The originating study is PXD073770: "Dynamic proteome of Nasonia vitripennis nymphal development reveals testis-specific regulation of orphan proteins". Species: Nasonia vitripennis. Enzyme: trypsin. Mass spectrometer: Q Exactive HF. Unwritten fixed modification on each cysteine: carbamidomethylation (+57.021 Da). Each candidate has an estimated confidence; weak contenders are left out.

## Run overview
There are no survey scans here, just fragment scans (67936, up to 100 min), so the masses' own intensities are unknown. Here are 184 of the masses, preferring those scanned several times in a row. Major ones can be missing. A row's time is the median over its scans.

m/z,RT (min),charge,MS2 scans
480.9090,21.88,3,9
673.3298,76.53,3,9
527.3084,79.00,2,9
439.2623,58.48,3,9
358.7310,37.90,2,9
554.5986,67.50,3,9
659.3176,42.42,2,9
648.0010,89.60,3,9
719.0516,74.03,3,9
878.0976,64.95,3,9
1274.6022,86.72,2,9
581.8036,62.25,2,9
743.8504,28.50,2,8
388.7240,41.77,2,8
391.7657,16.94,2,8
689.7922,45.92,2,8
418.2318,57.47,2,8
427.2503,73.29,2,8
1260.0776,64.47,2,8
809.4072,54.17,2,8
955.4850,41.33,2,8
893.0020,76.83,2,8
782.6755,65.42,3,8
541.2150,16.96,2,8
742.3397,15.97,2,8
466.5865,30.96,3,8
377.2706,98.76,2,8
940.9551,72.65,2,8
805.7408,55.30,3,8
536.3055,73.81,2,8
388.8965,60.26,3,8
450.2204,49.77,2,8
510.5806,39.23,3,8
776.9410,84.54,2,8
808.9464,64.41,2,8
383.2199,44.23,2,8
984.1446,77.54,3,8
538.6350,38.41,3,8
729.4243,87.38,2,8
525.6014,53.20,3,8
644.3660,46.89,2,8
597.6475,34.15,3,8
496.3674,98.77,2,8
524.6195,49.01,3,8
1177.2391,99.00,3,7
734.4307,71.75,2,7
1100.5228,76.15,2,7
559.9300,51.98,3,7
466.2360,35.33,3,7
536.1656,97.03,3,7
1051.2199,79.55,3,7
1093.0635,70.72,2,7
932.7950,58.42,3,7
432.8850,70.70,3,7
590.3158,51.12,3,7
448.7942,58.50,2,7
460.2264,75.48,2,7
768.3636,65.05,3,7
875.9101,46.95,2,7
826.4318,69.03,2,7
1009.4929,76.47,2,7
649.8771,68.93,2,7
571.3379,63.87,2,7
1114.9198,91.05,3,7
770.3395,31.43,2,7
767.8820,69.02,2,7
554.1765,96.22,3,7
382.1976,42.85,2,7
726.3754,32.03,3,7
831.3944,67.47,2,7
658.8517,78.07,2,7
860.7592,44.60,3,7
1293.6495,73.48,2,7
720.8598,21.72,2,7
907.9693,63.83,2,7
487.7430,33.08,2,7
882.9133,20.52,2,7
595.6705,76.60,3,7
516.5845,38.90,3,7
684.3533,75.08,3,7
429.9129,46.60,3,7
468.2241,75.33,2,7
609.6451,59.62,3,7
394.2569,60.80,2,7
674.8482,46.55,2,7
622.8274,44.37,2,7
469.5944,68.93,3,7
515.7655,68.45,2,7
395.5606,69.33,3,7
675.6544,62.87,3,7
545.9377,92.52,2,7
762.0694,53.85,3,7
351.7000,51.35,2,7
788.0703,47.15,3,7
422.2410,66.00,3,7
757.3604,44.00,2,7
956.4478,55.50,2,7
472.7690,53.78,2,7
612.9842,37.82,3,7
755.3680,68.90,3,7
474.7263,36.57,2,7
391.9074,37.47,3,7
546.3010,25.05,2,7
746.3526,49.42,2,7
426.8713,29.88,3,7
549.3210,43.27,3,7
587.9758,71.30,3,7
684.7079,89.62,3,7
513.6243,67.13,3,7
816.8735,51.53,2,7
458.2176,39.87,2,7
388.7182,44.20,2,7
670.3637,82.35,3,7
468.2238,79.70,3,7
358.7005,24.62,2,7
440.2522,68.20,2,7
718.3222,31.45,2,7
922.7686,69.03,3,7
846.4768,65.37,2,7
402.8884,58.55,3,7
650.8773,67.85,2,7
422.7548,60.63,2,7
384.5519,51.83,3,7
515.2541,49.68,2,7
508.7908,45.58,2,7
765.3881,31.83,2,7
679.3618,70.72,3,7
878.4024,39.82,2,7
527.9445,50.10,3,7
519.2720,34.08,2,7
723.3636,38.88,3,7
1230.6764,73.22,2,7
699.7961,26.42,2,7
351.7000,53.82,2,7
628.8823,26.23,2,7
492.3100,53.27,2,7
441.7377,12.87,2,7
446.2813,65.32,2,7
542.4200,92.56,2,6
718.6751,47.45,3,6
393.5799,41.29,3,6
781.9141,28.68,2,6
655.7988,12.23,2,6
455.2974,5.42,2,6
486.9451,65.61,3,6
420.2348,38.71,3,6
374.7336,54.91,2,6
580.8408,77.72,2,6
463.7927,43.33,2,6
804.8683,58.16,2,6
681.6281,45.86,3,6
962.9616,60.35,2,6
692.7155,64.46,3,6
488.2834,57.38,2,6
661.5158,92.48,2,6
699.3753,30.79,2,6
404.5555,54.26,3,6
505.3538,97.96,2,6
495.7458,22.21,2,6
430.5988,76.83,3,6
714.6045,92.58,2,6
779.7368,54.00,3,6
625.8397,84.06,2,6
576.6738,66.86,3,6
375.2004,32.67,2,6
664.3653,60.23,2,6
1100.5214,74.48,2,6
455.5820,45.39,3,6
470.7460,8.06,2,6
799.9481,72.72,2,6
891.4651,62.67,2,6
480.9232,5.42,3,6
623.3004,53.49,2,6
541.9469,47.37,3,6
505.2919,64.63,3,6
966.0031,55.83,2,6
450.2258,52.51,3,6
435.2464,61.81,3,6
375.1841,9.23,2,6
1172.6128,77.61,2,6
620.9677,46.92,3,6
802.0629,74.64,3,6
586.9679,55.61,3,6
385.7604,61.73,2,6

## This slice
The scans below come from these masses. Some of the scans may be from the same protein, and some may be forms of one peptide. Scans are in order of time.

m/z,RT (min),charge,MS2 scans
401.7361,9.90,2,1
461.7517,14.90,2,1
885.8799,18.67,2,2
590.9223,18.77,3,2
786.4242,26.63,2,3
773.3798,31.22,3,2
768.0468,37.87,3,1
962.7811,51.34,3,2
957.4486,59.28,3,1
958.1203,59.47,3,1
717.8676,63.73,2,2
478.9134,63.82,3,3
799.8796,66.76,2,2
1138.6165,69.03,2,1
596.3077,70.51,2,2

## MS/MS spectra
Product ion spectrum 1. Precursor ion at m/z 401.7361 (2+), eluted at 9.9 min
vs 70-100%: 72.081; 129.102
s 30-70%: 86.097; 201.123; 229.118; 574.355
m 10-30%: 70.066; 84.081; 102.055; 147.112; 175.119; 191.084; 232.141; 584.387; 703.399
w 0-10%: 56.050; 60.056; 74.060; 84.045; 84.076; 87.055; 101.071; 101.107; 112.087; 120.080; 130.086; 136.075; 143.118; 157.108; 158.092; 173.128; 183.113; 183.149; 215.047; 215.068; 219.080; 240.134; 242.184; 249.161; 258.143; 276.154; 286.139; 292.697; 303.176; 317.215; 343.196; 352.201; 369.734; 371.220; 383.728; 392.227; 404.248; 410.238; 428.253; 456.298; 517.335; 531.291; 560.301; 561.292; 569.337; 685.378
Annotated peaks: 72.081 immonium V | 129.102 y1-H2O | 201.123 a2 | 574.355 y5 | 229.118 b2 | 86.097 immonium L/I | 84.081 immonium K-NH3 | 147.112 y1 | 703.399 y6 | 102.055 immonium E | 428.253 EGLK internal | 404.248 y3 | 130.086 y1-NH3 | 343.196 y6-H2O 2+ | 276.154 y2 | 84.045 immonium E-H2O | 258.143 a3 | 286.139 b3 | 352.201 y6 2+ | 242.184 LK internal | 685.378 y6-H2O | 517.335 y4 | 101.107 immonium K
Rank 1: VEGLKEK (prob. 0.99)
Protein: non-specific serine/threonine protein kinase (A0A7M7T6N7)

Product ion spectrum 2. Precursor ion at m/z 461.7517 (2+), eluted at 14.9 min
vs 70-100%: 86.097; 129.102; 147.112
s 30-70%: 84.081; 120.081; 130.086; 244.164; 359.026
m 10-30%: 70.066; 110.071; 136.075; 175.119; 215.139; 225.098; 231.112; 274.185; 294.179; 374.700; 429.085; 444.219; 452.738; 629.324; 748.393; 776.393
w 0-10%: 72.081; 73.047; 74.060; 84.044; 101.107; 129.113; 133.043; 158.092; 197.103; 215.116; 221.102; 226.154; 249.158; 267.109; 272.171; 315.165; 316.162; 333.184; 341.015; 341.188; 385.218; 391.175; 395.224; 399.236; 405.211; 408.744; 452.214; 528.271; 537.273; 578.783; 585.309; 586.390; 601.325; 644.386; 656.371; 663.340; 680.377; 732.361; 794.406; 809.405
Annotated peaks: 129.102 y1-H2O | 147.112 y1 | 86.097 immonium L/I | 130.086 y1-NH3 | 84.081 immonium K-NH3 | 120.081 immonium F | 629.324 b5 | 776.393 b6 | 748.393 a6 | 294.179 y2 | 215.139 a2 | 528.271 b4 | 74.060 immonium T | 809.405 y6 | 601.325 a5 | 680.377 y5 | 129.113 immonium R | 663.340 y5-NH3 | 395.224 y3 | 405.211 y6 2+ | 84.044 immonium E-H2O | 315.165 b5 2+ | 101.107 immonium K | 399.236 b3
Rank 1: IERETFK (prob. 0.99)
Protein: non-specific serine/threonine protein kinase (A0A7M7T6N7)

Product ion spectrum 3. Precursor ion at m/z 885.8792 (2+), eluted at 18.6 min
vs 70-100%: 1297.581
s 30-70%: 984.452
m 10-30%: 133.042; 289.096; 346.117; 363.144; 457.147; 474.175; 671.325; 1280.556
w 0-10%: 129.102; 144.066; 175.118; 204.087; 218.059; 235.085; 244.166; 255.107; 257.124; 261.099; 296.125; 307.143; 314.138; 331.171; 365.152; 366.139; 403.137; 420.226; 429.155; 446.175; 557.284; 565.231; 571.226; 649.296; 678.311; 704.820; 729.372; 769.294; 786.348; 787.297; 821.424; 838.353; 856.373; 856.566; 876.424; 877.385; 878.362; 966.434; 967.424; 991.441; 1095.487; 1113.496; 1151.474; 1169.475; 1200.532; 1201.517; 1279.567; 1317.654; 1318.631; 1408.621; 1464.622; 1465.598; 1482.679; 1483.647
Annotated peaks: 1297.581 y11 | 984.452 y8 | 346.117 b4 | 289.096 b3 | 474.175 b5 | 1280.556 y11-NH3 | 671.325 y5 | 457.147 b5-NH3 | 133.042 immonium C(cam) | 649.296 y11 2+ | 307.143 y2 | 787.297 b8 | 1200.532 y10 | 1279.567 y11-H2O | 1113.496 y9 | 218.059 GC internal | 129.102 y1-H2O | 557.284 y4 | 967.424 y8-NH3 | 786.348 y6 | 966.434 y8-H2O | 420.226 y3 | 1095.487 y9-H2O | 769.294 b8-H2O | 261.099 a3 | 1464.622 b14 | 403.137 GCGQ internal | 1408.621 y12-NH3 | 571.226 b6 | 565.231 PTDNH internal
Rank 1: AGCGQPSEPTDNHLCK (prob. 0.99)
Protein: non-specific serine/threonine protein kinase (A0A7M7T6N7)

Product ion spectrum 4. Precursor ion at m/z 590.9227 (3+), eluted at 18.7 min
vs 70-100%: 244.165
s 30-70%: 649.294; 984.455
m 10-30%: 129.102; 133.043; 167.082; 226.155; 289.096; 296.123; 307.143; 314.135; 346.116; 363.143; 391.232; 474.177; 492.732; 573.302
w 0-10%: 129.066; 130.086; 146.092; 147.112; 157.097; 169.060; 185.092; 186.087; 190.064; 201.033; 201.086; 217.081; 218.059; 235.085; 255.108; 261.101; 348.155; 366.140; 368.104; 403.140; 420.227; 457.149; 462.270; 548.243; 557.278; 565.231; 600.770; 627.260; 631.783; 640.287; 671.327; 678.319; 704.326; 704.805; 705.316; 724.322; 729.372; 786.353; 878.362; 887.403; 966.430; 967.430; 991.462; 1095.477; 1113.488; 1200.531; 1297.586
Same neutral mass as scan 3, in a different charge state and at about the same time. The peaks in common include that scan's y3, y5, y6, y8, y9, y10, y11 and y11 2+.
Annotated peaks: 984.455 y8 | 649.294 y11 2+ | 296.123 PSE-H2O internal | 133.043 immonium C(cam) | 492.732 y8 2+ | 346.116 b4 | 314.135 PSE internal | 289.096 b3 | 474.177 b5 | 307.143 y2 | 129.102 y1-H2O | 167.082 PS-H2O internal | 185.092 PS internal | 1297.586 y11 | 218.059 GC internal | 671.327 y5 | 147.112 y1 | 640.287 y11-H2O 2+ | 548.243 y9-H2O 2+ | 1200.531 y10 | 887.403 y7 | 457.149 b5-NH3 | 261.101 a3 | 786.353 y6 | 157.097 PS-CO internal | 967.430 y8-NH3 | 1113.488 y9 | 129.066 b2 | 186.087 GQ internal | 403.140 GCGQ internal | 678.319 PTDNHL internal | 704.805 y12-NH3 2+ | 420.227 y3 | 600.770 y10 2+ | 130.086 y1-NH3 | 1095.477 y9-H2O | 217.081 SE internal | 190.064 GC-CO internal | 704.326 y12-H2O 2+ | 627.260 PSEPTD internal
Rank 1: AGCGQPSEPTDNHLCK (prob. 0.99)
Protein: non-specific serine/threonine protein kinase (A0A7M7T6N7)

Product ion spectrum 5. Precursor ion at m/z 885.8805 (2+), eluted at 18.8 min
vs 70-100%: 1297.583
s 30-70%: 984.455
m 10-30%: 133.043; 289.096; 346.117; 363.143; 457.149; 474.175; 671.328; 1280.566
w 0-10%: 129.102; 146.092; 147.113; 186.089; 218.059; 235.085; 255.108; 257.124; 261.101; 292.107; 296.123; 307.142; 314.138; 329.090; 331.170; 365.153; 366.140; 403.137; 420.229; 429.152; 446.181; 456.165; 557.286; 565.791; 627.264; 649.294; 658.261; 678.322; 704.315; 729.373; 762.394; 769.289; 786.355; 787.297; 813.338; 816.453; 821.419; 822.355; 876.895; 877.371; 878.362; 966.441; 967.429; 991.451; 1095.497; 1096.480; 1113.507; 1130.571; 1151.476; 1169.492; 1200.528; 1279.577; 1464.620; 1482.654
The same neutral mass as scan 4, in a different charge state and at about the same time. Recurring here: that scan's y3, y5, y6, y8, y9, y10, y11 and y11 2+.
Annotated peaks: 1297.583 y11 | 984.455 y8 | 289.096 b3 | 474.175 b5 | 346.117 b4 | 457.149 b5-NH3 | 133.043 immonium C(cam) | 671.328 y5 | 1280.566 y11-NH3 | 307.142 y2 | 649.294 y11 2+ | 1279.577 y11-H2O | 1200.528 y10 | 218.059 GC internal | 1113.507 y9 | 877.371 precursor-NH3 2+ | 787.297 b8 | 967.429 y8-NH3 | 557.286 y4 | 678.322 PTDNHL internal | 420.229 y3 | 1482.654 y13 | 261.101 a3 | 456.165 b5-H2O | 403.137 GCGQ internal | 786.355 y6 | 769.289 b8-H2O | 966.441 y8-H2O | 704.315 y12-H2O 2+ | 446.181 a5 | 186.089 GQ internal | 658.261 b7 | 1464.620 b14 | 627.264 PSEPTD internal | 129.102 y1-H2O | 813.338 y14-NH3 2+ | 1096.480 y9-NH3 | 147.113 y1
Rank 1: AGCGQPSEPTDNHLCK (prob. 0.99)
Protein: non-specific serine/threonine protein kinase (A0A7M7T6N7)

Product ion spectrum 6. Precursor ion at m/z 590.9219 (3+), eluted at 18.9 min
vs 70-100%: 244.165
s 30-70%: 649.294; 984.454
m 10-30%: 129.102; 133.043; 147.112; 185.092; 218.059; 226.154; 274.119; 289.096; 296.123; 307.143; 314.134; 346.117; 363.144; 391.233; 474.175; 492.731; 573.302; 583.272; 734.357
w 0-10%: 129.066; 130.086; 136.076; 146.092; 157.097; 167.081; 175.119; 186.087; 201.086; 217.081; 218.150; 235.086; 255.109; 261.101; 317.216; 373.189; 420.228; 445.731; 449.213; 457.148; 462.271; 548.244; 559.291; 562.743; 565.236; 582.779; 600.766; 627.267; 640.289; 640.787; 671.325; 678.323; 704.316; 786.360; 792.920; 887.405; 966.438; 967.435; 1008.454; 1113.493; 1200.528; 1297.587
Same neutral mass as scan 3, in a different charge state and at about the same time. Shared peaks include scan 3's y3, y5, y6, y8, y9, y10, y11 and y11 2+.
Annotated peaks: 984.454 y8 | 649.294 y11 2+ | 133.043 immonium C(cam) | 492.731 y8 2+ | 289.096 b3 | 296.123 PSE-H2O internal | 129.102 y1-H2O | 346.117 b4 | 314.134 PSE internal | 147.112 y1 | 307.143 y2 | 218.059 GC internal | 474.175 b5 | 185.092 PS internal | 167.081 PS-H2O internal | 671.325 y5 | 1297.587 y11 | 548.244 y9-H2O 2+ | 129.066 b2 | 640.787 y11-NH3 2+ | 1200.528 y10 | 887.405 y7 | 186.087 GQ internal | 157.097 PS-CO internal | 640.289 y11-H2O 2+ | 261.101 a3 | 786.360 y6 | 457.148 b5-NH3 | 420.228 y3 | 600.766 y10 2+ | 130.086 y1-NH3 | 678.323 PTDNHL internal | 704.316 y12-H2O 2+ | 967.435 y8-NH3 | 966.438 y8-H2O | 1113.493 y9 | 565.236 PTDNH internal | 217.081 SE internal
Rank 1: AGCGQPSEPTDNHLCK (prob. 0.99)
Protein: non-specific serine/threonine protein kinase (A0A7M7T6N7)

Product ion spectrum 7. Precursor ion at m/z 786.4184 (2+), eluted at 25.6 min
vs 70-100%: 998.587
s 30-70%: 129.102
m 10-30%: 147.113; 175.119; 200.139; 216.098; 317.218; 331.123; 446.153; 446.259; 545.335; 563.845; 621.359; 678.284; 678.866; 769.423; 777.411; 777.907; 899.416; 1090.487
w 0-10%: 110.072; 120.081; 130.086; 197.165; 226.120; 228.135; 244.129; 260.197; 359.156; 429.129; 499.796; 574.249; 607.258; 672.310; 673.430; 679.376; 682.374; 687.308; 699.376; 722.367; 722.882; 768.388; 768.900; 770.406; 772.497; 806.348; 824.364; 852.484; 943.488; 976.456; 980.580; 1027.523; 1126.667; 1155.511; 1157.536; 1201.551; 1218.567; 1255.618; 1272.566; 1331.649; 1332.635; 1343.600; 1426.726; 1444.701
Annotated peaks: 998.587 y9 | 129.102 y1-H2O | 446.153 b4 | 777.907 precursor-NH3 2+ | 317.218 y3 | 147.113 y1 | 216.098 b2 | 777.411 precursor-H2O 2+ | 331.123 b3 | 563.845 y10 2+ | 446.259 y4 | 621.359 y11 2+ | 545.335 y5 | 678.866 y12 2+ | 899.416 b8 | 130.086 y1-NH3 | 359.156 DDK internal | 244.129 DK internal | 1126.667 y10 | 673.430 y6 | 1255.618 b11 | 980.580 y9-H2O | 429.129 b4-NH3 | 772.497 y7 | 574.249 b5 | 1027.523 b9 | 499.796 y9 2+ | 260.197 y2 | 682.374 PEVKVE internal
Rank 1: TNDDKPEVKVEGLK (prob. 0.99)
Protein: non-specific serine/threonine protein kinase (A0A7M7T6N7)

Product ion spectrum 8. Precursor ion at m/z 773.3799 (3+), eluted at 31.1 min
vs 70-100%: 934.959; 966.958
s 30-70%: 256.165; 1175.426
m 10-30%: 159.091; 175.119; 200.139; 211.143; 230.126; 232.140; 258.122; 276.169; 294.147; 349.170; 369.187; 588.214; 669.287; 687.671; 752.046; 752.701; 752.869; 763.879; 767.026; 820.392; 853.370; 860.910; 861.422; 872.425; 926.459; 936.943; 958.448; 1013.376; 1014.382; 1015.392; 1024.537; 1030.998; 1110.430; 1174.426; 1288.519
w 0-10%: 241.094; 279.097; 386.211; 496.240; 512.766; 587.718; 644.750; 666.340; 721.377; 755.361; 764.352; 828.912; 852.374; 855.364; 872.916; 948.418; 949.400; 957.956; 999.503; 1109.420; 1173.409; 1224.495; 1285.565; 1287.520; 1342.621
Annotated peaks: 966.958 y17 2+ | 687.671 y18 3+ | 752.869 y13 2+ | 258.122 b2 | 294.147 y2 | 230.126 a2 | 853.370 b8-H2O | 159.091 immonium W | 369.187 b3-NH3 | 1030.998 y18 2+ | 958.448 y17-NH3 2+ | 860.910 y15 2+ | 957.956 y17-H2O 2+ | 828.912 y15-CH4SO 2+ | 386.211 b3
Rank 1: WAKPDTDGGRPITHYTVEM[Oxidation]K (prob. 0.90)
Protein: non-specific serine/threonine protein kinase (A0A7M7T6N7)

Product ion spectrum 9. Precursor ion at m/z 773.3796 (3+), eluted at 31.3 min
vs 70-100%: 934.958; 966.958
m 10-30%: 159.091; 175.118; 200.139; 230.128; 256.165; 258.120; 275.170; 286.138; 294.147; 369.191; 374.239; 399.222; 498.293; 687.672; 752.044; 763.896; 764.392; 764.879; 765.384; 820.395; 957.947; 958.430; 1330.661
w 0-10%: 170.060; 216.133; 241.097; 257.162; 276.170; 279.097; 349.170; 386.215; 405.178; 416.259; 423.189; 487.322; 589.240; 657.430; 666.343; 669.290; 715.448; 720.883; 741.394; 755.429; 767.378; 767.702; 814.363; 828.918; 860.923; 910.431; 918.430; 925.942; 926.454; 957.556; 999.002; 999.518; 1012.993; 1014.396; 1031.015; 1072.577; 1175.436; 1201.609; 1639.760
The same precursor as scan 8 and at about the same time. The peaks in common include scan 8's b2, b3, y2, y15 2+, y17 2+, y18 2+ and y18 3+.
Annotated peaks: 966.958 y17 2+ | 934.958 y17-CH4SO 2+ | 752.044 precursor-CH4SO 3+ | 687.672 y18 3+ | 294.147 y2 | 258.120 b2 | 159.091 immonium W | 369.191 b3-NH3 | 230.128 a2 | 957.947 y17-H2O 2+ | 958.430 y17-NH3 2+ | 860.923 y15 2+ | 1031.015 y18 2+ | 386.215 b3 | 918.430 y16 2+ | 814.363 b7 | 828.918 y15-CH4SO 2+ | 999.002 y18-CH4SO 2+ | 767.702 precursor-NH3 3+ | 767.378 precursor-H2O 3+ | 1012.993 b18 2+ | 405.178 y3-H2O | 423.189 y3
Rank 1: WAKPDTDGGRPITHYTVEM[Oxidation]K (prob. 0.90)
Protein: non-specific serine/threonine protein kinase (A0A7M7T6N7)

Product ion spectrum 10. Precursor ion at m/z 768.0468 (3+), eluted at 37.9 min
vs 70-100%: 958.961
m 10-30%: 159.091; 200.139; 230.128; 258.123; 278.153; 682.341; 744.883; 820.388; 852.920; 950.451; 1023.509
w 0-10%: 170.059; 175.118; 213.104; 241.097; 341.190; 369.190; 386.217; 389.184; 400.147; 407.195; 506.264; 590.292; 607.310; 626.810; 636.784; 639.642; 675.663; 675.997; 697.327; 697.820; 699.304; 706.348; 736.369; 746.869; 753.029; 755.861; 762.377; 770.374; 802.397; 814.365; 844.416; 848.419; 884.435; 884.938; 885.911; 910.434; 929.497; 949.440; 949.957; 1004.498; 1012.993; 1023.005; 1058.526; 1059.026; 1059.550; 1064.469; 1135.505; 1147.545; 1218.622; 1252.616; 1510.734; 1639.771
Against scan 9, this peptide measures about 16.00 Da lighter. Shared peaks include that scan's b2, b3, b7 and b18 2+. Shifted by that mass, divided by the ion's charge: scan 9's y2 to 278.153, y3 to 407.195, y15 2+ to 852.920, y16 2+ to 910.434, y17 2+ to 958.961.
Annotated peaks: 958.961 y17 2+ | 278.153 y2 | 682.341 y18 3+ | 744.883 y13 2+ | 950.451 y17-NH3 2+ | 852.920 y15 2+ | 1023.509 y18 2+ M+1 | 200.139 AK internal | 258.123 b2 | 159.091 immonium W | 230.128 a2 | 1023.005 y18 2+ | 1059.026 y19 2+ M+1 | 949.957 y17-H2O 2+ | 369.190 b3-NH3 | 762.377 precursor-NH3 3+ | 910.434 y16 2+ | 1012.993 b18 2+ | 607.310 y5 | 389.184 y3-H2O | 407.195 y3 | 1058.526 y19 2+ | 386.217 b3 | 1218.622 y10 | 814.365 b7 | 506.264 y4 | 639.642 y17 3+ | 770.374 y6 | 736.369 y13-NH3 2+ | 848.419 b15 2+ | 802.397 y14 2+
Rank 1: WAKPDTDGGRPITHYTVEMK (prob. 0.99)
Protein: non-specific serine/threonine protein kinase (A0A7M7T6N7)

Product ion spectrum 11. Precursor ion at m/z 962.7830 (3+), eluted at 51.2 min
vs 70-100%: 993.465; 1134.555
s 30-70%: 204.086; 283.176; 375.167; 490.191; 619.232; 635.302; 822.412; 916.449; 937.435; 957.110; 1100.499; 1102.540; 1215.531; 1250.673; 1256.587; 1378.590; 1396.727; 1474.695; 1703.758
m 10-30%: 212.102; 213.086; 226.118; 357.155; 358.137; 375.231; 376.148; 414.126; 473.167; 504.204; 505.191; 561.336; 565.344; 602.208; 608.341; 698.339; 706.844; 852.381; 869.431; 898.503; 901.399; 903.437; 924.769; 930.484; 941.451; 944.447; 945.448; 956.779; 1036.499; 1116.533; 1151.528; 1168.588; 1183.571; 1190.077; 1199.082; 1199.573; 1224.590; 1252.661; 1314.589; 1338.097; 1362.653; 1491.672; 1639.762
Annotated peaks: 1134.555 y20 2+ | 993.465 y17 2+ | 283.176 PGK internal | 619.232 b5 | 1100.499 y9 | 1215.531 y10 | 1378.590 y11 | 1256.587 y22 2+ | 490.191 b4 | 1703.758 y14 | 957.110 precursor-NH3 3+ | 822.412 y7 | 937.435 y8 | 375.167 b3 | 941.451 precursor-CH4SO 3+ | 602.208 b5-NH3 | 358.137 b3-NH3 | 212.102 b2 | 1151.528 y10-CH4SO | 924.769 y24 3+ | 376.148 PYD internal | 1036.499 y9-CH4SO | 375.231 y3 | 1224.590 y22-CH4SO 2+ | 505.191 PYDE internal | 852.381 y14 2+ | 1314.589 y11-CH4SO | 1491.672 y12 | 357.155 b3-H2O | 565.344 PGKPGK internal | 1338.097 y23 2+ | 1639.762 y14-CH4SO | 956.779 precursor-H2O 3+ | 1183.571 b11 | 698.339 b13 2+ | 901.399 b8 | 1199.082 y21 2+ | 473.167 b4-NH3 | 1190.077 y21-H2O 2+ | 561.336 y5 | 608.341 PGKPDI internal | 213.086 PD internal
Rank 1: NPYDEPGKPGKPDIYDYDNM[Oxidation]SVSLR (prob. 0.99)
Protein: non-specific serine/threonine protein kinase (A0A7M7T6N7)

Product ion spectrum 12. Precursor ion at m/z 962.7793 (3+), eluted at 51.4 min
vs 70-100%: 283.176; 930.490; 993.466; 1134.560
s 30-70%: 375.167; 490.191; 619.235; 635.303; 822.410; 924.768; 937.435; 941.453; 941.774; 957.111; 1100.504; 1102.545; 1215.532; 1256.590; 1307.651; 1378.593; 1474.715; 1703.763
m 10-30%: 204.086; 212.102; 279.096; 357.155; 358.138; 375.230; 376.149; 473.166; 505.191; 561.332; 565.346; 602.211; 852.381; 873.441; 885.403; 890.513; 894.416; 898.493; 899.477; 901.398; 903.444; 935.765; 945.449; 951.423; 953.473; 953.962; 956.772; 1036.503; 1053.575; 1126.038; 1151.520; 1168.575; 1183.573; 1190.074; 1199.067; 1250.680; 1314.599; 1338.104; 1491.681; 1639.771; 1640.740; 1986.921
The same precursor as scan 11 and at about the same time. The peaks in common include scan 11's y14, y14 2+, y17 2+, y20 2+, y21 2+, y22 2+, y23 2+ and y24 3+.
Annotated peaks: 1134.560 y20 2+ | 283.176 PGK internal | 993.466 y17 2+ | 1100.504 y9 | 619.235 b5 | 1378.593 y11 | 1102.545 y20-CH4SO 2+ | 1215.532 y10 | 490.191 b4 | 1256.590 y22 2+ | 1703.763 y14 | 957.111 precursor-NH3 3+ | 822.410 y7 | 937.435 y8 | 375.167 b3 | 924.768 y24 3+ | 358.138 b3-NH3 | 1314.599 y11-CH4SO | 852.381 y14 2+ | 602.211 b5-NH3 | 357.155 b3-H2O | 376.149 PYD internal | 1199.067 y21 2+ | 505.191 PYDE internal | 1491.681 y12 | 375.230 y3 | 1183.573 b11 | 565.346 PGKPGK internal | 901.398 b8 | 212.102 b2 | 1036.503 y9-CH4SO | 873.441 y8-CH4SO | 956.772 precursor-H2O 3+ | 1190.074 y21-H2O 2+ | 1338.104 y23 2+ | 561.332 y5 | 1126.038 y20-NH3 2+ | 279.096 YD internal | 885.403 b16-NH3 2+ | 473.166 b4-NH3
Rank 1: NPYDEPGKPGKPDIYDYDNM[Oxidation]SVSLR (prob. 0.99)
Protein: non-specific serine/threonine protein kinase (A0A7M7T6N7)

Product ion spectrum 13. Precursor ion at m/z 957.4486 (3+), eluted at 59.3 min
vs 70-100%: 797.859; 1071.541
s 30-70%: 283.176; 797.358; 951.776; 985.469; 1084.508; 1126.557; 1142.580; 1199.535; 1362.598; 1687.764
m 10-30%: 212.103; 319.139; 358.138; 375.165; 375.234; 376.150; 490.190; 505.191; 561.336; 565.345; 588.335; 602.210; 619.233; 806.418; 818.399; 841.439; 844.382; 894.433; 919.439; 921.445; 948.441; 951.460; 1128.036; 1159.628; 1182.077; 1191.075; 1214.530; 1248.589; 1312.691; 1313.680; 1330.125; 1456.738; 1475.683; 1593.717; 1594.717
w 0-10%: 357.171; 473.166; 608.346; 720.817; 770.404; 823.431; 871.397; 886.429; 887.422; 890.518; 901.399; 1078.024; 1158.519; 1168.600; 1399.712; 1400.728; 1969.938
Relative to scan 12, this peptide measures about 15.99 Da lighter. The peaks in common include scan 12's b2, b3, b4, b5, b8, y3 and y5. Shifted by that mass: that scan's y7 to 806.418, y8 to 921.445, y9 to 1084.508, y10 to 1199.535, y11 to 1362.598.
Annotated peaks: 1126.557 y20 2+ | 283.176 PGK internal | 985.469 y17 2+ | 1362.598 y11 | 1084.508 y9 | 1199.535 y10 | 1687.764 y14 | 951.776 precursor-NH3 3+ | 619.233 b5 | 1248.589 y22 2+ | 806.418 y7 | 919.439 y24 3+ | 375.165 b3 | 921.445 y8 | 490.190 b4 | 1330.125 y23 2+ | 561.336 y5 | 1191.075 y21 2+ | 1475.683 y12 | 1182.077 y21-H2O 2+ | 844.382 y14 2+ | 565.345 PGKPGK internal | 212.103 b2 | 505.191 PYDE internal | 376.150 PYD internal | 602.210 b5-NH3 | 358.138 b3-NH3 | 375.234 y3 | 1969.938 y17 | 473.166 b4-NH3 | 901.399 b8 | 1078.024 y19 2+
Rank 1: NPYDEPGKPGKPDIYDYDNMSVSLR (prob. 0.99)
Protein: non-specific serine/threonine protein kinase (A0A7M7T6N7)

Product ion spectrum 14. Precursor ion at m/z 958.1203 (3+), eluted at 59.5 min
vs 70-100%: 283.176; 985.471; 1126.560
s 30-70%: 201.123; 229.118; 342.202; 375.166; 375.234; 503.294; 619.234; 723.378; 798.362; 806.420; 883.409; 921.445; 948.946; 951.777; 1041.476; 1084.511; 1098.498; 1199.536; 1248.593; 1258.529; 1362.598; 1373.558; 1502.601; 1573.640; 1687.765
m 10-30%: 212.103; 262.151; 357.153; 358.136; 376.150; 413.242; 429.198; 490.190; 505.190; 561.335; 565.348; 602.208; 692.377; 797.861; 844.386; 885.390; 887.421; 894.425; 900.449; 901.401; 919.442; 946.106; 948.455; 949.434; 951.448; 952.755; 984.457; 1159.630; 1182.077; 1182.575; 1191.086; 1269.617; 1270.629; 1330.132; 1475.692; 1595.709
Annotated peaks: 1126.560 y20 2+ | 985.471 y17 2+ | 283.176 PGK internal | 229.118 DI internal | 1687.765 y14 | 1084.511 y9 | 1362.598 y11 | 1199.536 y10 | 619.234 b5 | 951.777 precursor-NH3 3+ | 375.234 y3 | 806.420 y7 | 921.445 y8 | 1248.593 y22 2+ | 375.166 b3 | 201.123 SL internal | 1182.575 y21-NH3 2+ | 490.190 b4 | 844.386 y14 2+ | 212.103 b2 | 602.208 b5-NH3 | 1475.692 y12 | 561.335 y5 | 951.448 precursor-H2O 3+ | 358.136 b3-NH3 | 1330.132 y23 2+ | 505.190 PYDE internal | 1191.086 y21 2+ | 692.377 y6 | 565.348 PGKPGK internal | 357.153 b3-H2O | 376.150 PYD internal | 1182.077 y21-H2O 2+ | 901.401 b8
Rank 1: NPYDEPGKPGKPDIYDYDNMSVSLR with an M+2 precursor (prob. 0.99)
Protein: non-specific serine/threonine protein kinase (A0A7M7T6N7)

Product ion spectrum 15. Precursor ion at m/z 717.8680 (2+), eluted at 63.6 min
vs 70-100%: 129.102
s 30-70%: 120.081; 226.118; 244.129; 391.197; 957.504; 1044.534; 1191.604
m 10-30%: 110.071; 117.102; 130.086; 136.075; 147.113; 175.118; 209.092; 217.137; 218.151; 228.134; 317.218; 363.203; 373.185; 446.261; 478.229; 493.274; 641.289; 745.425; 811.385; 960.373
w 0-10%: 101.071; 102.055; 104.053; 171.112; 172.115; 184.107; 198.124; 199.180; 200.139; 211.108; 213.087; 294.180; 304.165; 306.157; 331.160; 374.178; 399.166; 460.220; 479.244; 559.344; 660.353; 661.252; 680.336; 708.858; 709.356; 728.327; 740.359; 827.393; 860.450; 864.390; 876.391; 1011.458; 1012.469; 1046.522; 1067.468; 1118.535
Annotated peaks: 129.102 y1-H2O | 957.504 y8 | 226.118 b2-H2O | 1044.534 y9 | 1191.604 y10 | 391.197 b3 | 244.129 b2 | 120.081 immonium F | 373.185 b3-H2O | 147.113 y1 | 446.261 y4 | 478.229 b4 | 218.151 y2 | 745.425 y6 | 130.086 y1-NH3 | 641.289 PDWIE internal | 317.218 y3 | 363.203 a3 | 740.359 PDWIEV internal | 559.344 y5 | 200.139 y2-H2O | 660.353 y11 2+ | 399.166 PDW internal | 460.220 b4-H2O | 102.055 immonium E | 860.450 y7 | 709.356 precursor-NH3 2+ | 876.391 b7 | 171.112 VA internal | 213.087 PD internal | 708.858 precursor-H2O 2+
Rank 1: DKFSPDWIEVAK (prob. 0.99)
Protein: non-specific serine/threonine protein kinase (A0A7M7T6N7)

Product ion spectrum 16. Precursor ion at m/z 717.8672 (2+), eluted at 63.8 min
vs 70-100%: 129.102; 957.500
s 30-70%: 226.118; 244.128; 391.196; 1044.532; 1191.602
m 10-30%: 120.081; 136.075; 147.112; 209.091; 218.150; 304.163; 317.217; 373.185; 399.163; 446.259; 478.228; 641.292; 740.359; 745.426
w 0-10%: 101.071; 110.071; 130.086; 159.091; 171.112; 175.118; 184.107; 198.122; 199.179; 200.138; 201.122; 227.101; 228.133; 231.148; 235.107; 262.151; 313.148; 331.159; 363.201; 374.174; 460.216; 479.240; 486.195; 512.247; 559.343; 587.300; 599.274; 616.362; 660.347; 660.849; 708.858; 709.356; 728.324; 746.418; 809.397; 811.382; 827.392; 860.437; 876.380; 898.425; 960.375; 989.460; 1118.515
The same precursor as scan 15 and at about the same time. Recurring here: scan 15's y3, y4, y5, y6, y8, y9, y10 and y11 2+.
Annotated peaks: 129.102 y1-H2O | 957.500 y8 | 226.118 b2-H2O | 1044.532 y9 | 1191.602 y10 | 391.196 b3 | 244.128 b2 | 373.185 b3-H2O | 120.081 immonium F | 478.228 b4 | 147.112 y1 | 218.150 y2 | 446.259 y4 | 745.426 y6 | 317.217 y3 | 641.292 PDWIE internal | 740.359 PDWIEV internal | 399.163 PDW internal | 130.086 y1-NH3 | 559.343 y5 | 363.201 a3 | 1118.515 b9 | 171.112 VA internal | 512.247 PDWI internal | 460.216 b4-H2O | 989.460 b8 | 709.356 precursor-NH3 2+ | 876.380 b7 | 660.849 y11 2+ M+1 | 708.858 precursor-H2O 2+ | 660.347 y11 2+ | 587.300 y10-H2O 2+ | 227.101 b2-NH3 | 200.138 y2-H2O | 235.107 FS internal | 159.091 immonium W | 486.195 SPDW internal | 201.122 y2-NH3
Rank 1: DKFSPDWIEVAK (prob. 0.99)
Protein: non-specific serine/threonine protein kinase (A0A7M7T6N7)

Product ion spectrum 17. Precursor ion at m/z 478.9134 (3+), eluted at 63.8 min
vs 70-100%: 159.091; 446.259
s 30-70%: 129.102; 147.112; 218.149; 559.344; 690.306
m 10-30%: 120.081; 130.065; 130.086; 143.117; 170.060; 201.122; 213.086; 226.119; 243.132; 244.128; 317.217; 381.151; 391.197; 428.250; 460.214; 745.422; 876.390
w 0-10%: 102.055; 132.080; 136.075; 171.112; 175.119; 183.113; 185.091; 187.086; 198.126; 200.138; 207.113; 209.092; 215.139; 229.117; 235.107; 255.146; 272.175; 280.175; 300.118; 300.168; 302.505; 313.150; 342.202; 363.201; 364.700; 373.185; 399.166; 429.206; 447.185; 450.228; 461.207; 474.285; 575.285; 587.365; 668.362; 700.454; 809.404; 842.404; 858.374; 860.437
The same neutral mass as scan 16, in a different charge state and at about the same time. The peaks in common include that scan's b3, b7, y1, y2, y3, y4, y5 and y6.
Annotated peaks: 159.091 immonium W | 446.259 y4 | 559.344 y5 | 129.102 y1-H2O | 218.149 y2 | 690.306 b6 | 147.112 y1 | 213.086 PD internal | 317.217 y3 | 745.422 y6 | 428.250 y4-H2O | 120.081 immonium F | 243.132 IE internal | 391.197 b3 | 226.119 b2-H2O | 130.086 y1-NH3 | 876.390 b7 | 201.122 y2-NH3 | 244.128 b2 | 460.214 b4-H2O | 143.117 VA-CO internal | 364.700 y6-NH3 2+ | 373.185 b3-H2O | 272.175 WI-CO internal | 171.112 VA internal | 200.138 y2-H2O | 342.202 IEV internal | 399.166 PDW internal | 280.175 y5 2+ | 858.374 b7-H2O | 207.113 FS-CO internal | 215.139 IE-CO internal | 447.185 FSPD internal | 229.117 EV internal | 300.118 SPD internal | 363.201 a3 | 300.168 WI internal | 185.091 SP internal | 235.107 FS internal | 102.055 immonium E | 575.285 b5
Rank 1: DKFSPDWIEVAK (prob. 0.99)
Protein: non-specific serine/threonine protein kinase (A0A7M7T6N7)

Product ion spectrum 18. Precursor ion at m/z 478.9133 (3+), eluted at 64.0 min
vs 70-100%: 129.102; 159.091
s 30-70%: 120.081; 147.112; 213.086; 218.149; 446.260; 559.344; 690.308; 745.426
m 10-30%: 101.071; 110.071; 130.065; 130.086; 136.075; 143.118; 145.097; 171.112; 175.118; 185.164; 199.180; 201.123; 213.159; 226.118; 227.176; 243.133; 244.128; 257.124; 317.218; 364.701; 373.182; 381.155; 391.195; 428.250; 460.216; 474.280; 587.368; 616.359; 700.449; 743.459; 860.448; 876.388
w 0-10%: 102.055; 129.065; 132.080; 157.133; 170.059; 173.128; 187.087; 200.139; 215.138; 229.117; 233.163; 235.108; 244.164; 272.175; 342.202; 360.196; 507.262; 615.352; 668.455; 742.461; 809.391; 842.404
The same precursor as scan 17 and at about the same time. The peaks in common include scan 17's b6, b7, y1, y2, y3, y4, y5 and y6.
Annotated peaks: 159.091 immonium W | 129.102 y1-H2O | 446.260 y4 | 120.081 immonium F | 559.344 y5 | 218.149 y2 | 147.112 y1 | 690.308 b6 | 213.086 PD internal | 745.426 y6 | 317.218 y3 | 428.250 y4-H2O | 130.086 y1-NH3 | 391.195 b3 | 243.133 IE internal | 226.118 b2-H2O | 201.123 y2-NH3 | 876.388 b7 | 143.118 VA-CO internal | 244.128 b2 | 460.216 b4-H2O | 171.112 VA internal | 373.182 b3-H2O | 860.448 y7 | 364.701 y6-NH3 2+ | 229.117 EV internal | 102.055 immonium E | 200.139 y2-H2O | 342.202 IEV internal | 215.138 IE-CO internal | 235.108 FS internal
Rank 1: DKFSPDWIEVAK (prob. 0.99)
Protein: non-specific serine/threonine protein kinase (A0A7M7T6N7)

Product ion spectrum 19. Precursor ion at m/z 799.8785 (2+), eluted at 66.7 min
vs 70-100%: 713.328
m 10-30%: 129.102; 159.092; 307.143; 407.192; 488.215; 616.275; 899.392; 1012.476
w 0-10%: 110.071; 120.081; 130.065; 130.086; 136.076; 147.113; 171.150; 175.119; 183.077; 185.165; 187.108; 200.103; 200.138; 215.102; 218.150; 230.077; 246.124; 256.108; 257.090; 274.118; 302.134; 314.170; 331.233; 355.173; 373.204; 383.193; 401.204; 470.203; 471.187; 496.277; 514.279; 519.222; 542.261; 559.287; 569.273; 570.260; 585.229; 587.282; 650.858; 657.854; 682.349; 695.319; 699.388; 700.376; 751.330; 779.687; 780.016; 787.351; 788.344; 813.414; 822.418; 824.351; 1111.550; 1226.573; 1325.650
Annotated peaks: 713.328 y6 | 899.392 y8 | 616.275 y5 | 1012.476 y9 | 159.092 immonium W | 129.102 y1-H2O | 307.143 y2 | 488.215 b4 | 407.192 PPPD internal | 256.108 b2-H2O | 274.118 b2 | 147.113 y1 | 519.222 y4 | 1226.573 y11 | 401.204 SVDV internal | 355.173 b3-H2O | 587.282 b5 | 470.203 b4-H2O | 695.319 y6-H2O | 130.086 y1-NH3 | 559.287 a5 | 302.134 SVD internal | 569.273 b5-H2O | 1111.550 y10 | 314.170 VDV internal | 1325.650 y12 | 246.124 a2 | 215.102 VD internal | 187.108 SV internal | 682.349 b6-H2O
Rank 1: WSVDVIGEPPPDCK (prob. 0.99)
Protein: non-specific serine/threonine protein kinase (A0A7M7T6N7)

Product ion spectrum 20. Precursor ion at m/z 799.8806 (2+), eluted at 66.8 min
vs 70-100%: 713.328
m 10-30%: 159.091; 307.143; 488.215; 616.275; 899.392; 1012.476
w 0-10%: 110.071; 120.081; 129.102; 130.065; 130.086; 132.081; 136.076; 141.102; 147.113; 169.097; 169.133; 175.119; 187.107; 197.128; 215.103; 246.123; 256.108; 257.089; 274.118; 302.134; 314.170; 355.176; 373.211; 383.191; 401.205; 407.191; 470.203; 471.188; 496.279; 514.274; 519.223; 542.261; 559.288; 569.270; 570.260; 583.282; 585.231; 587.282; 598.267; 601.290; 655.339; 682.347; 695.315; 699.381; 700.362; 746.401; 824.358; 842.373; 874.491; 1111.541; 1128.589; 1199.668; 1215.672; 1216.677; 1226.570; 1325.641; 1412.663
The same precursor as scan 19 and at about the same time. The peaks in common include that scan's y4, y5, y6, y8, y9, y10, y11 and y12.
Annotated peaks: 713.328 y6 | 899.392 y8 | 616.275 y5 | 1012.476 y9 | 159.091 immonium W | 488.215 b4 | 307.143 y2 | 407.191 PPPD internal | 274.118 b2 | 256.108 b2-H2O | 519.223 y4 | 129.102 y1-H2O | 355.176 b3-H2O | 1226.570 y11 | 401.205 SVDV internal | 695.315 y6-H2O | 587.282 b5 | 559.288 a5 | 470.203 b4-H2O | 1111.541 y10 | 302.134 SVD internal | 569.270 b5-H2O | 215.103 VD internal | 147.113 y1 | 169.097 SV-H2O internal | 246.123 a2 | 187.107 SV internal | 1325.641 y12 | 824.358 y7-H2O | 700.362 b6 | 842.373 y7 | 314.170 VDV internal | 1412.663 y13 | 130.086 y1-NH3 | 598.267 y5-H2O
Rank 1: WSVDVIGEPPPDCK (prob. 0.99)
Protein: non-specific serine/threonine protein kinase (A0A7M7T6N7)

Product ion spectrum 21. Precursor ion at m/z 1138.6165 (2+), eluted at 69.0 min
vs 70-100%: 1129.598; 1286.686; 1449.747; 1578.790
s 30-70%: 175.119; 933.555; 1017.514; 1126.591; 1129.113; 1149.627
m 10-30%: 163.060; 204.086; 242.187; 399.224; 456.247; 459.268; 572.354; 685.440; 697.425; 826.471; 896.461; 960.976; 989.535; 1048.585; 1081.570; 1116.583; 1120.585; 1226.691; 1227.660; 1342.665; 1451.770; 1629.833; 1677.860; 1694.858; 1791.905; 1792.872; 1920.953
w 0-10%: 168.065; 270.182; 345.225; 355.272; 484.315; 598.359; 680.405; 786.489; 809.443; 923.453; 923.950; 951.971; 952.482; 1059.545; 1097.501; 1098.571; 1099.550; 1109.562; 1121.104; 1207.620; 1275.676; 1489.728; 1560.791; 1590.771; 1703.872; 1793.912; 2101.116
Annotated peaks: 1286.686 y11 | 1129.598 precursor-NH3 2+ | 1449.747 y12 | 1578.790 y13 | 1149.627 y10 | 933.555 y8 | 1129.113 precursor-H2O 2+ | 175.119 y1 | 1017.514 y17 2+ | 1126.591 b9 | 989.535 b8 | 1048.585 y9 | 697.425 b6 | 1791.905 y15 | 1677.860 y14 | 960.976 y16 2+ | 826.471 b7 | 572.354 y5 | 459.268 y4 | 1342.665 b11 | 1227.660 b10 | 1081.570 y18 2+ | 1920.953 y16 | 896.461 y15 2+ | 685.440 y6 | 242.187 b2 | 456.247 IENV internal | 786.489 y7 | 2101.116 b18 | 680.405 b6-NH3 | 1590.771 b13 | 1109.562 b9-NH3 | 484.315 b4 | 1703.872 b14 | 1489.728 b12 | 1560.791 y13-H2O | 598.359 b5 | 345.225 y3 | 951.971 y16-H2O 2+ | 809.443 b7-NH3 | 355.272 b3
Rank 1: IKIENVEYHTDFTIINAVR with an M+1 precursor (prob. 0.99)
Protein: non-specific serine/threonine protein kinase (A0A7M7T6N7)

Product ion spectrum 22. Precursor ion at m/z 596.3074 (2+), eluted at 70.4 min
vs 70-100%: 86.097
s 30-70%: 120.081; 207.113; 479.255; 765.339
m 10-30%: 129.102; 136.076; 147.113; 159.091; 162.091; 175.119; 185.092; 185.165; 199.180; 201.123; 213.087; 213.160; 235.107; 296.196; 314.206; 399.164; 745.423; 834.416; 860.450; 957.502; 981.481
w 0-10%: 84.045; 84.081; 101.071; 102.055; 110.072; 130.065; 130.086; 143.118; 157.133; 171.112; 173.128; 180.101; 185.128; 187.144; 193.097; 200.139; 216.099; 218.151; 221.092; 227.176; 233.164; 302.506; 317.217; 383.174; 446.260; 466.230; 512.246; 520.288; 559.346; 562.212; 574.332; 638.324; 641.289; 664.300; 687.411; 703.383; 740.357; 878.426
Compared with scan 18, this peptide measures about 243.12 Da lighter. Recurring here: scan 18's y1, y2, y3, y4, y5, y6 and y7.
Annotated peaks: 86.097 immonium L/I | 120.081 immonium F | 479.255 y8 2+ | 207.113 a2 | 745.423 y6 | 860.450 y7 | 129.102 y1-H2O | 957.502 y8 | 159.091 immonium W | 213.087 PD internal | 235.107 b2 | 147.113 y1 | 201.123 y2-NH3 | 185.092 SP internal | 399.164 PDW internal | 559.346 y5 | 446.260 y4 | 641.289 PDWIE internal | 84.081 immonium K-NH3 | 130.086 y1-NH3 | 218.151 y2 | 84.045 immonium E-H2O | 317.217 y3 | 740.357 PDWIEV internal | 102.055 immonium E | 200.139 y2-H2O | 512.246 PDWI internal | 171.112 VA internal | 143.118 VA-CO internal
Rank 1: FSPDWIEVAK (prob. 0.99)
Protein: non-specific serine/threonine protein kinase (A0A7M7T6N7)

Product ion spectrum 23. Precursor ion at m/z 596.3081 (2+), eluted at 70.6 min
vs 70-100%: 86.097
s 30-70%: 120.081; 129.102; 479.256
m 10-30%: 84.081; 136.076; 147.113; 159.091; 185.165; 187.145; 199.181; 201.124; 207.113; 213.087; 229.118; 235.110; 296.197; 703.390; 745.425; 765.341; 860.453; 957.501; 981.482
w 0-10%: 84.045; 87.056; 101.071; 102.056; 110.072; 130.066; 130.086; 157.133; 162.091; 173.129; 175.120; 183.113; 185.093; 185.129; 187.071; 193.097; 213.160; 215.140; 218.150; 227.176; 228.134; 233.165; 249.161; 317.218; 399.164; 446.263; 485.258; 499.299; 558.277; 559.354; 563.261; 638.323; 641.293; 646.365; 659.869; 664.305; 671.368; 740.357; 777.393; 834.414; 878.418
Same precursor as scan 22 and at about the same time. Recurring here: scan 22's y1, y2, y3, y4, y6, y7, y8 and y8 2+.
Annotated peaks: 86.097 immonium L/I | 120.081 immonium F | 479.256 y8 2+ | 129.102 y1-H2O | 207.113 a2 | 201.124 y2-NH3 | 860.453 y7 | 745.425 y6 | 957.501 y8 | 213.087 PD internal | 159.091 immonium W | 147.113 y1 | 84.081 immonium K-NH3 | 229.118 EV internal | 235.110 b2 | 185.093 SP internal | 130.086 y1-NH3 | 399.164 PDW internal | 446.263 y4 | 102.056 immonium E | 641.293 PDWIE internal | 218.150 y2 | 740.357 PDWIEV internal | 84.045 immonium E-H2O | 317.218 y3
Rank 1: FSPDWIEVAK (prob. 0.99)
Protein: non-specific serine/threonine protein kinase (A0A7M7T6N7)

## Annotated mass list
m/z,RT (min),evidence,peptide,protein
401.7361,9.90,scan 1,VEGLKEK,non-specific serine/threonine protein kinase (A0A7M7T6N7)
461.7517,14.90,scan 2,IERETFK,non-specific serine/threonine protein kinase (A0A7M7T6N7)
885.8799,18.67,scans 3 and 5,AGCGQPSEPTDNHLCK,non-specific serine/threonine protein kinase (A0A7M7T6N7)
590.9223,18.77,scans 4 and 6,AGCGQPSEPTDNHLCK,non-specific serine/threonine protein kinase (A0A7M7T6N7)
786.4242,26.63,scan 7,TNDDKPEVKVEGLK,non-specific serine/threonine protein kinase (A0A7M7T6N7)
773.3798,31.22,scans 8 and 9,WAKPDTDGGRPITHYTVEM[Oxidation]K,non-specific serine/threonine protein kinase (A0A7M7T6N7)
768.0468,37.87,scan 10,WAKPDTDGGRPITHYTVEMK,non-specific serine/threonine protein kinase (A0A7M7T6N7)
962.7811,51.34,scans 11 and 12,NPYDEPGKPGKPDIYDYDNM[Oxidation]SVSLR,non-specific serine/threonine protein kinase (A0A7M7T6N7)
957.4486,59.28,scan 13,NPYDEPGKPGKPDIYDYDNMSVSLR,non-specific serine/threonine protein kinase (A0A7M7T6N7)
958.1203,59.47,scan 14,NPYDEPGKPGKPDIYDYDNMSVSLR with an M+2 precursor,non-specific serine/threonine protein kinase (A0A7M7T6N7)
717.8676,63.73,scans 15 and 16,DKFSPDWIEVAK,non-specific serine/threonine protein kinase (A0A7M7T6N7)
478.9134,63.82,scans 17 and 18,DKFSPDWIEVAK,non-specific serine/threonine protein kinase (A0A7M7T6N7)
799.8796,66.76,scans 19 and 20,WSVDVIGEPPPDCK,non-specific serine/threonine protein kinase (A0A7M7T6N7)
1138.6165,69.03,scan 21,IKIENVEYHTDFTIINAVR with an M+1 precursor,non-specific serine/threonine protein kinase (A0A7M7T6N7)
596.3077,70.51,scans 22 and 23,FSPDWIEVAK,non-specific serine/threonine protein kinase (A0A7M7T6N7)

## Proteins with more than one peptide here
- Scans 1, 2, 3, 4, 5, 6, 7, 8, 9, 10, 11, 12, 13, 14, 15, 16, 17, 18, 19, 20, 21, 22 and 23: 10 peptides of non-specific serine/threonine protein kinase (A0A7M7T6N7). These scans cover residues 2957-3029, 3042-3057, 3065-3071, 3083-3096 and 3111-3129 of its 9453 residues.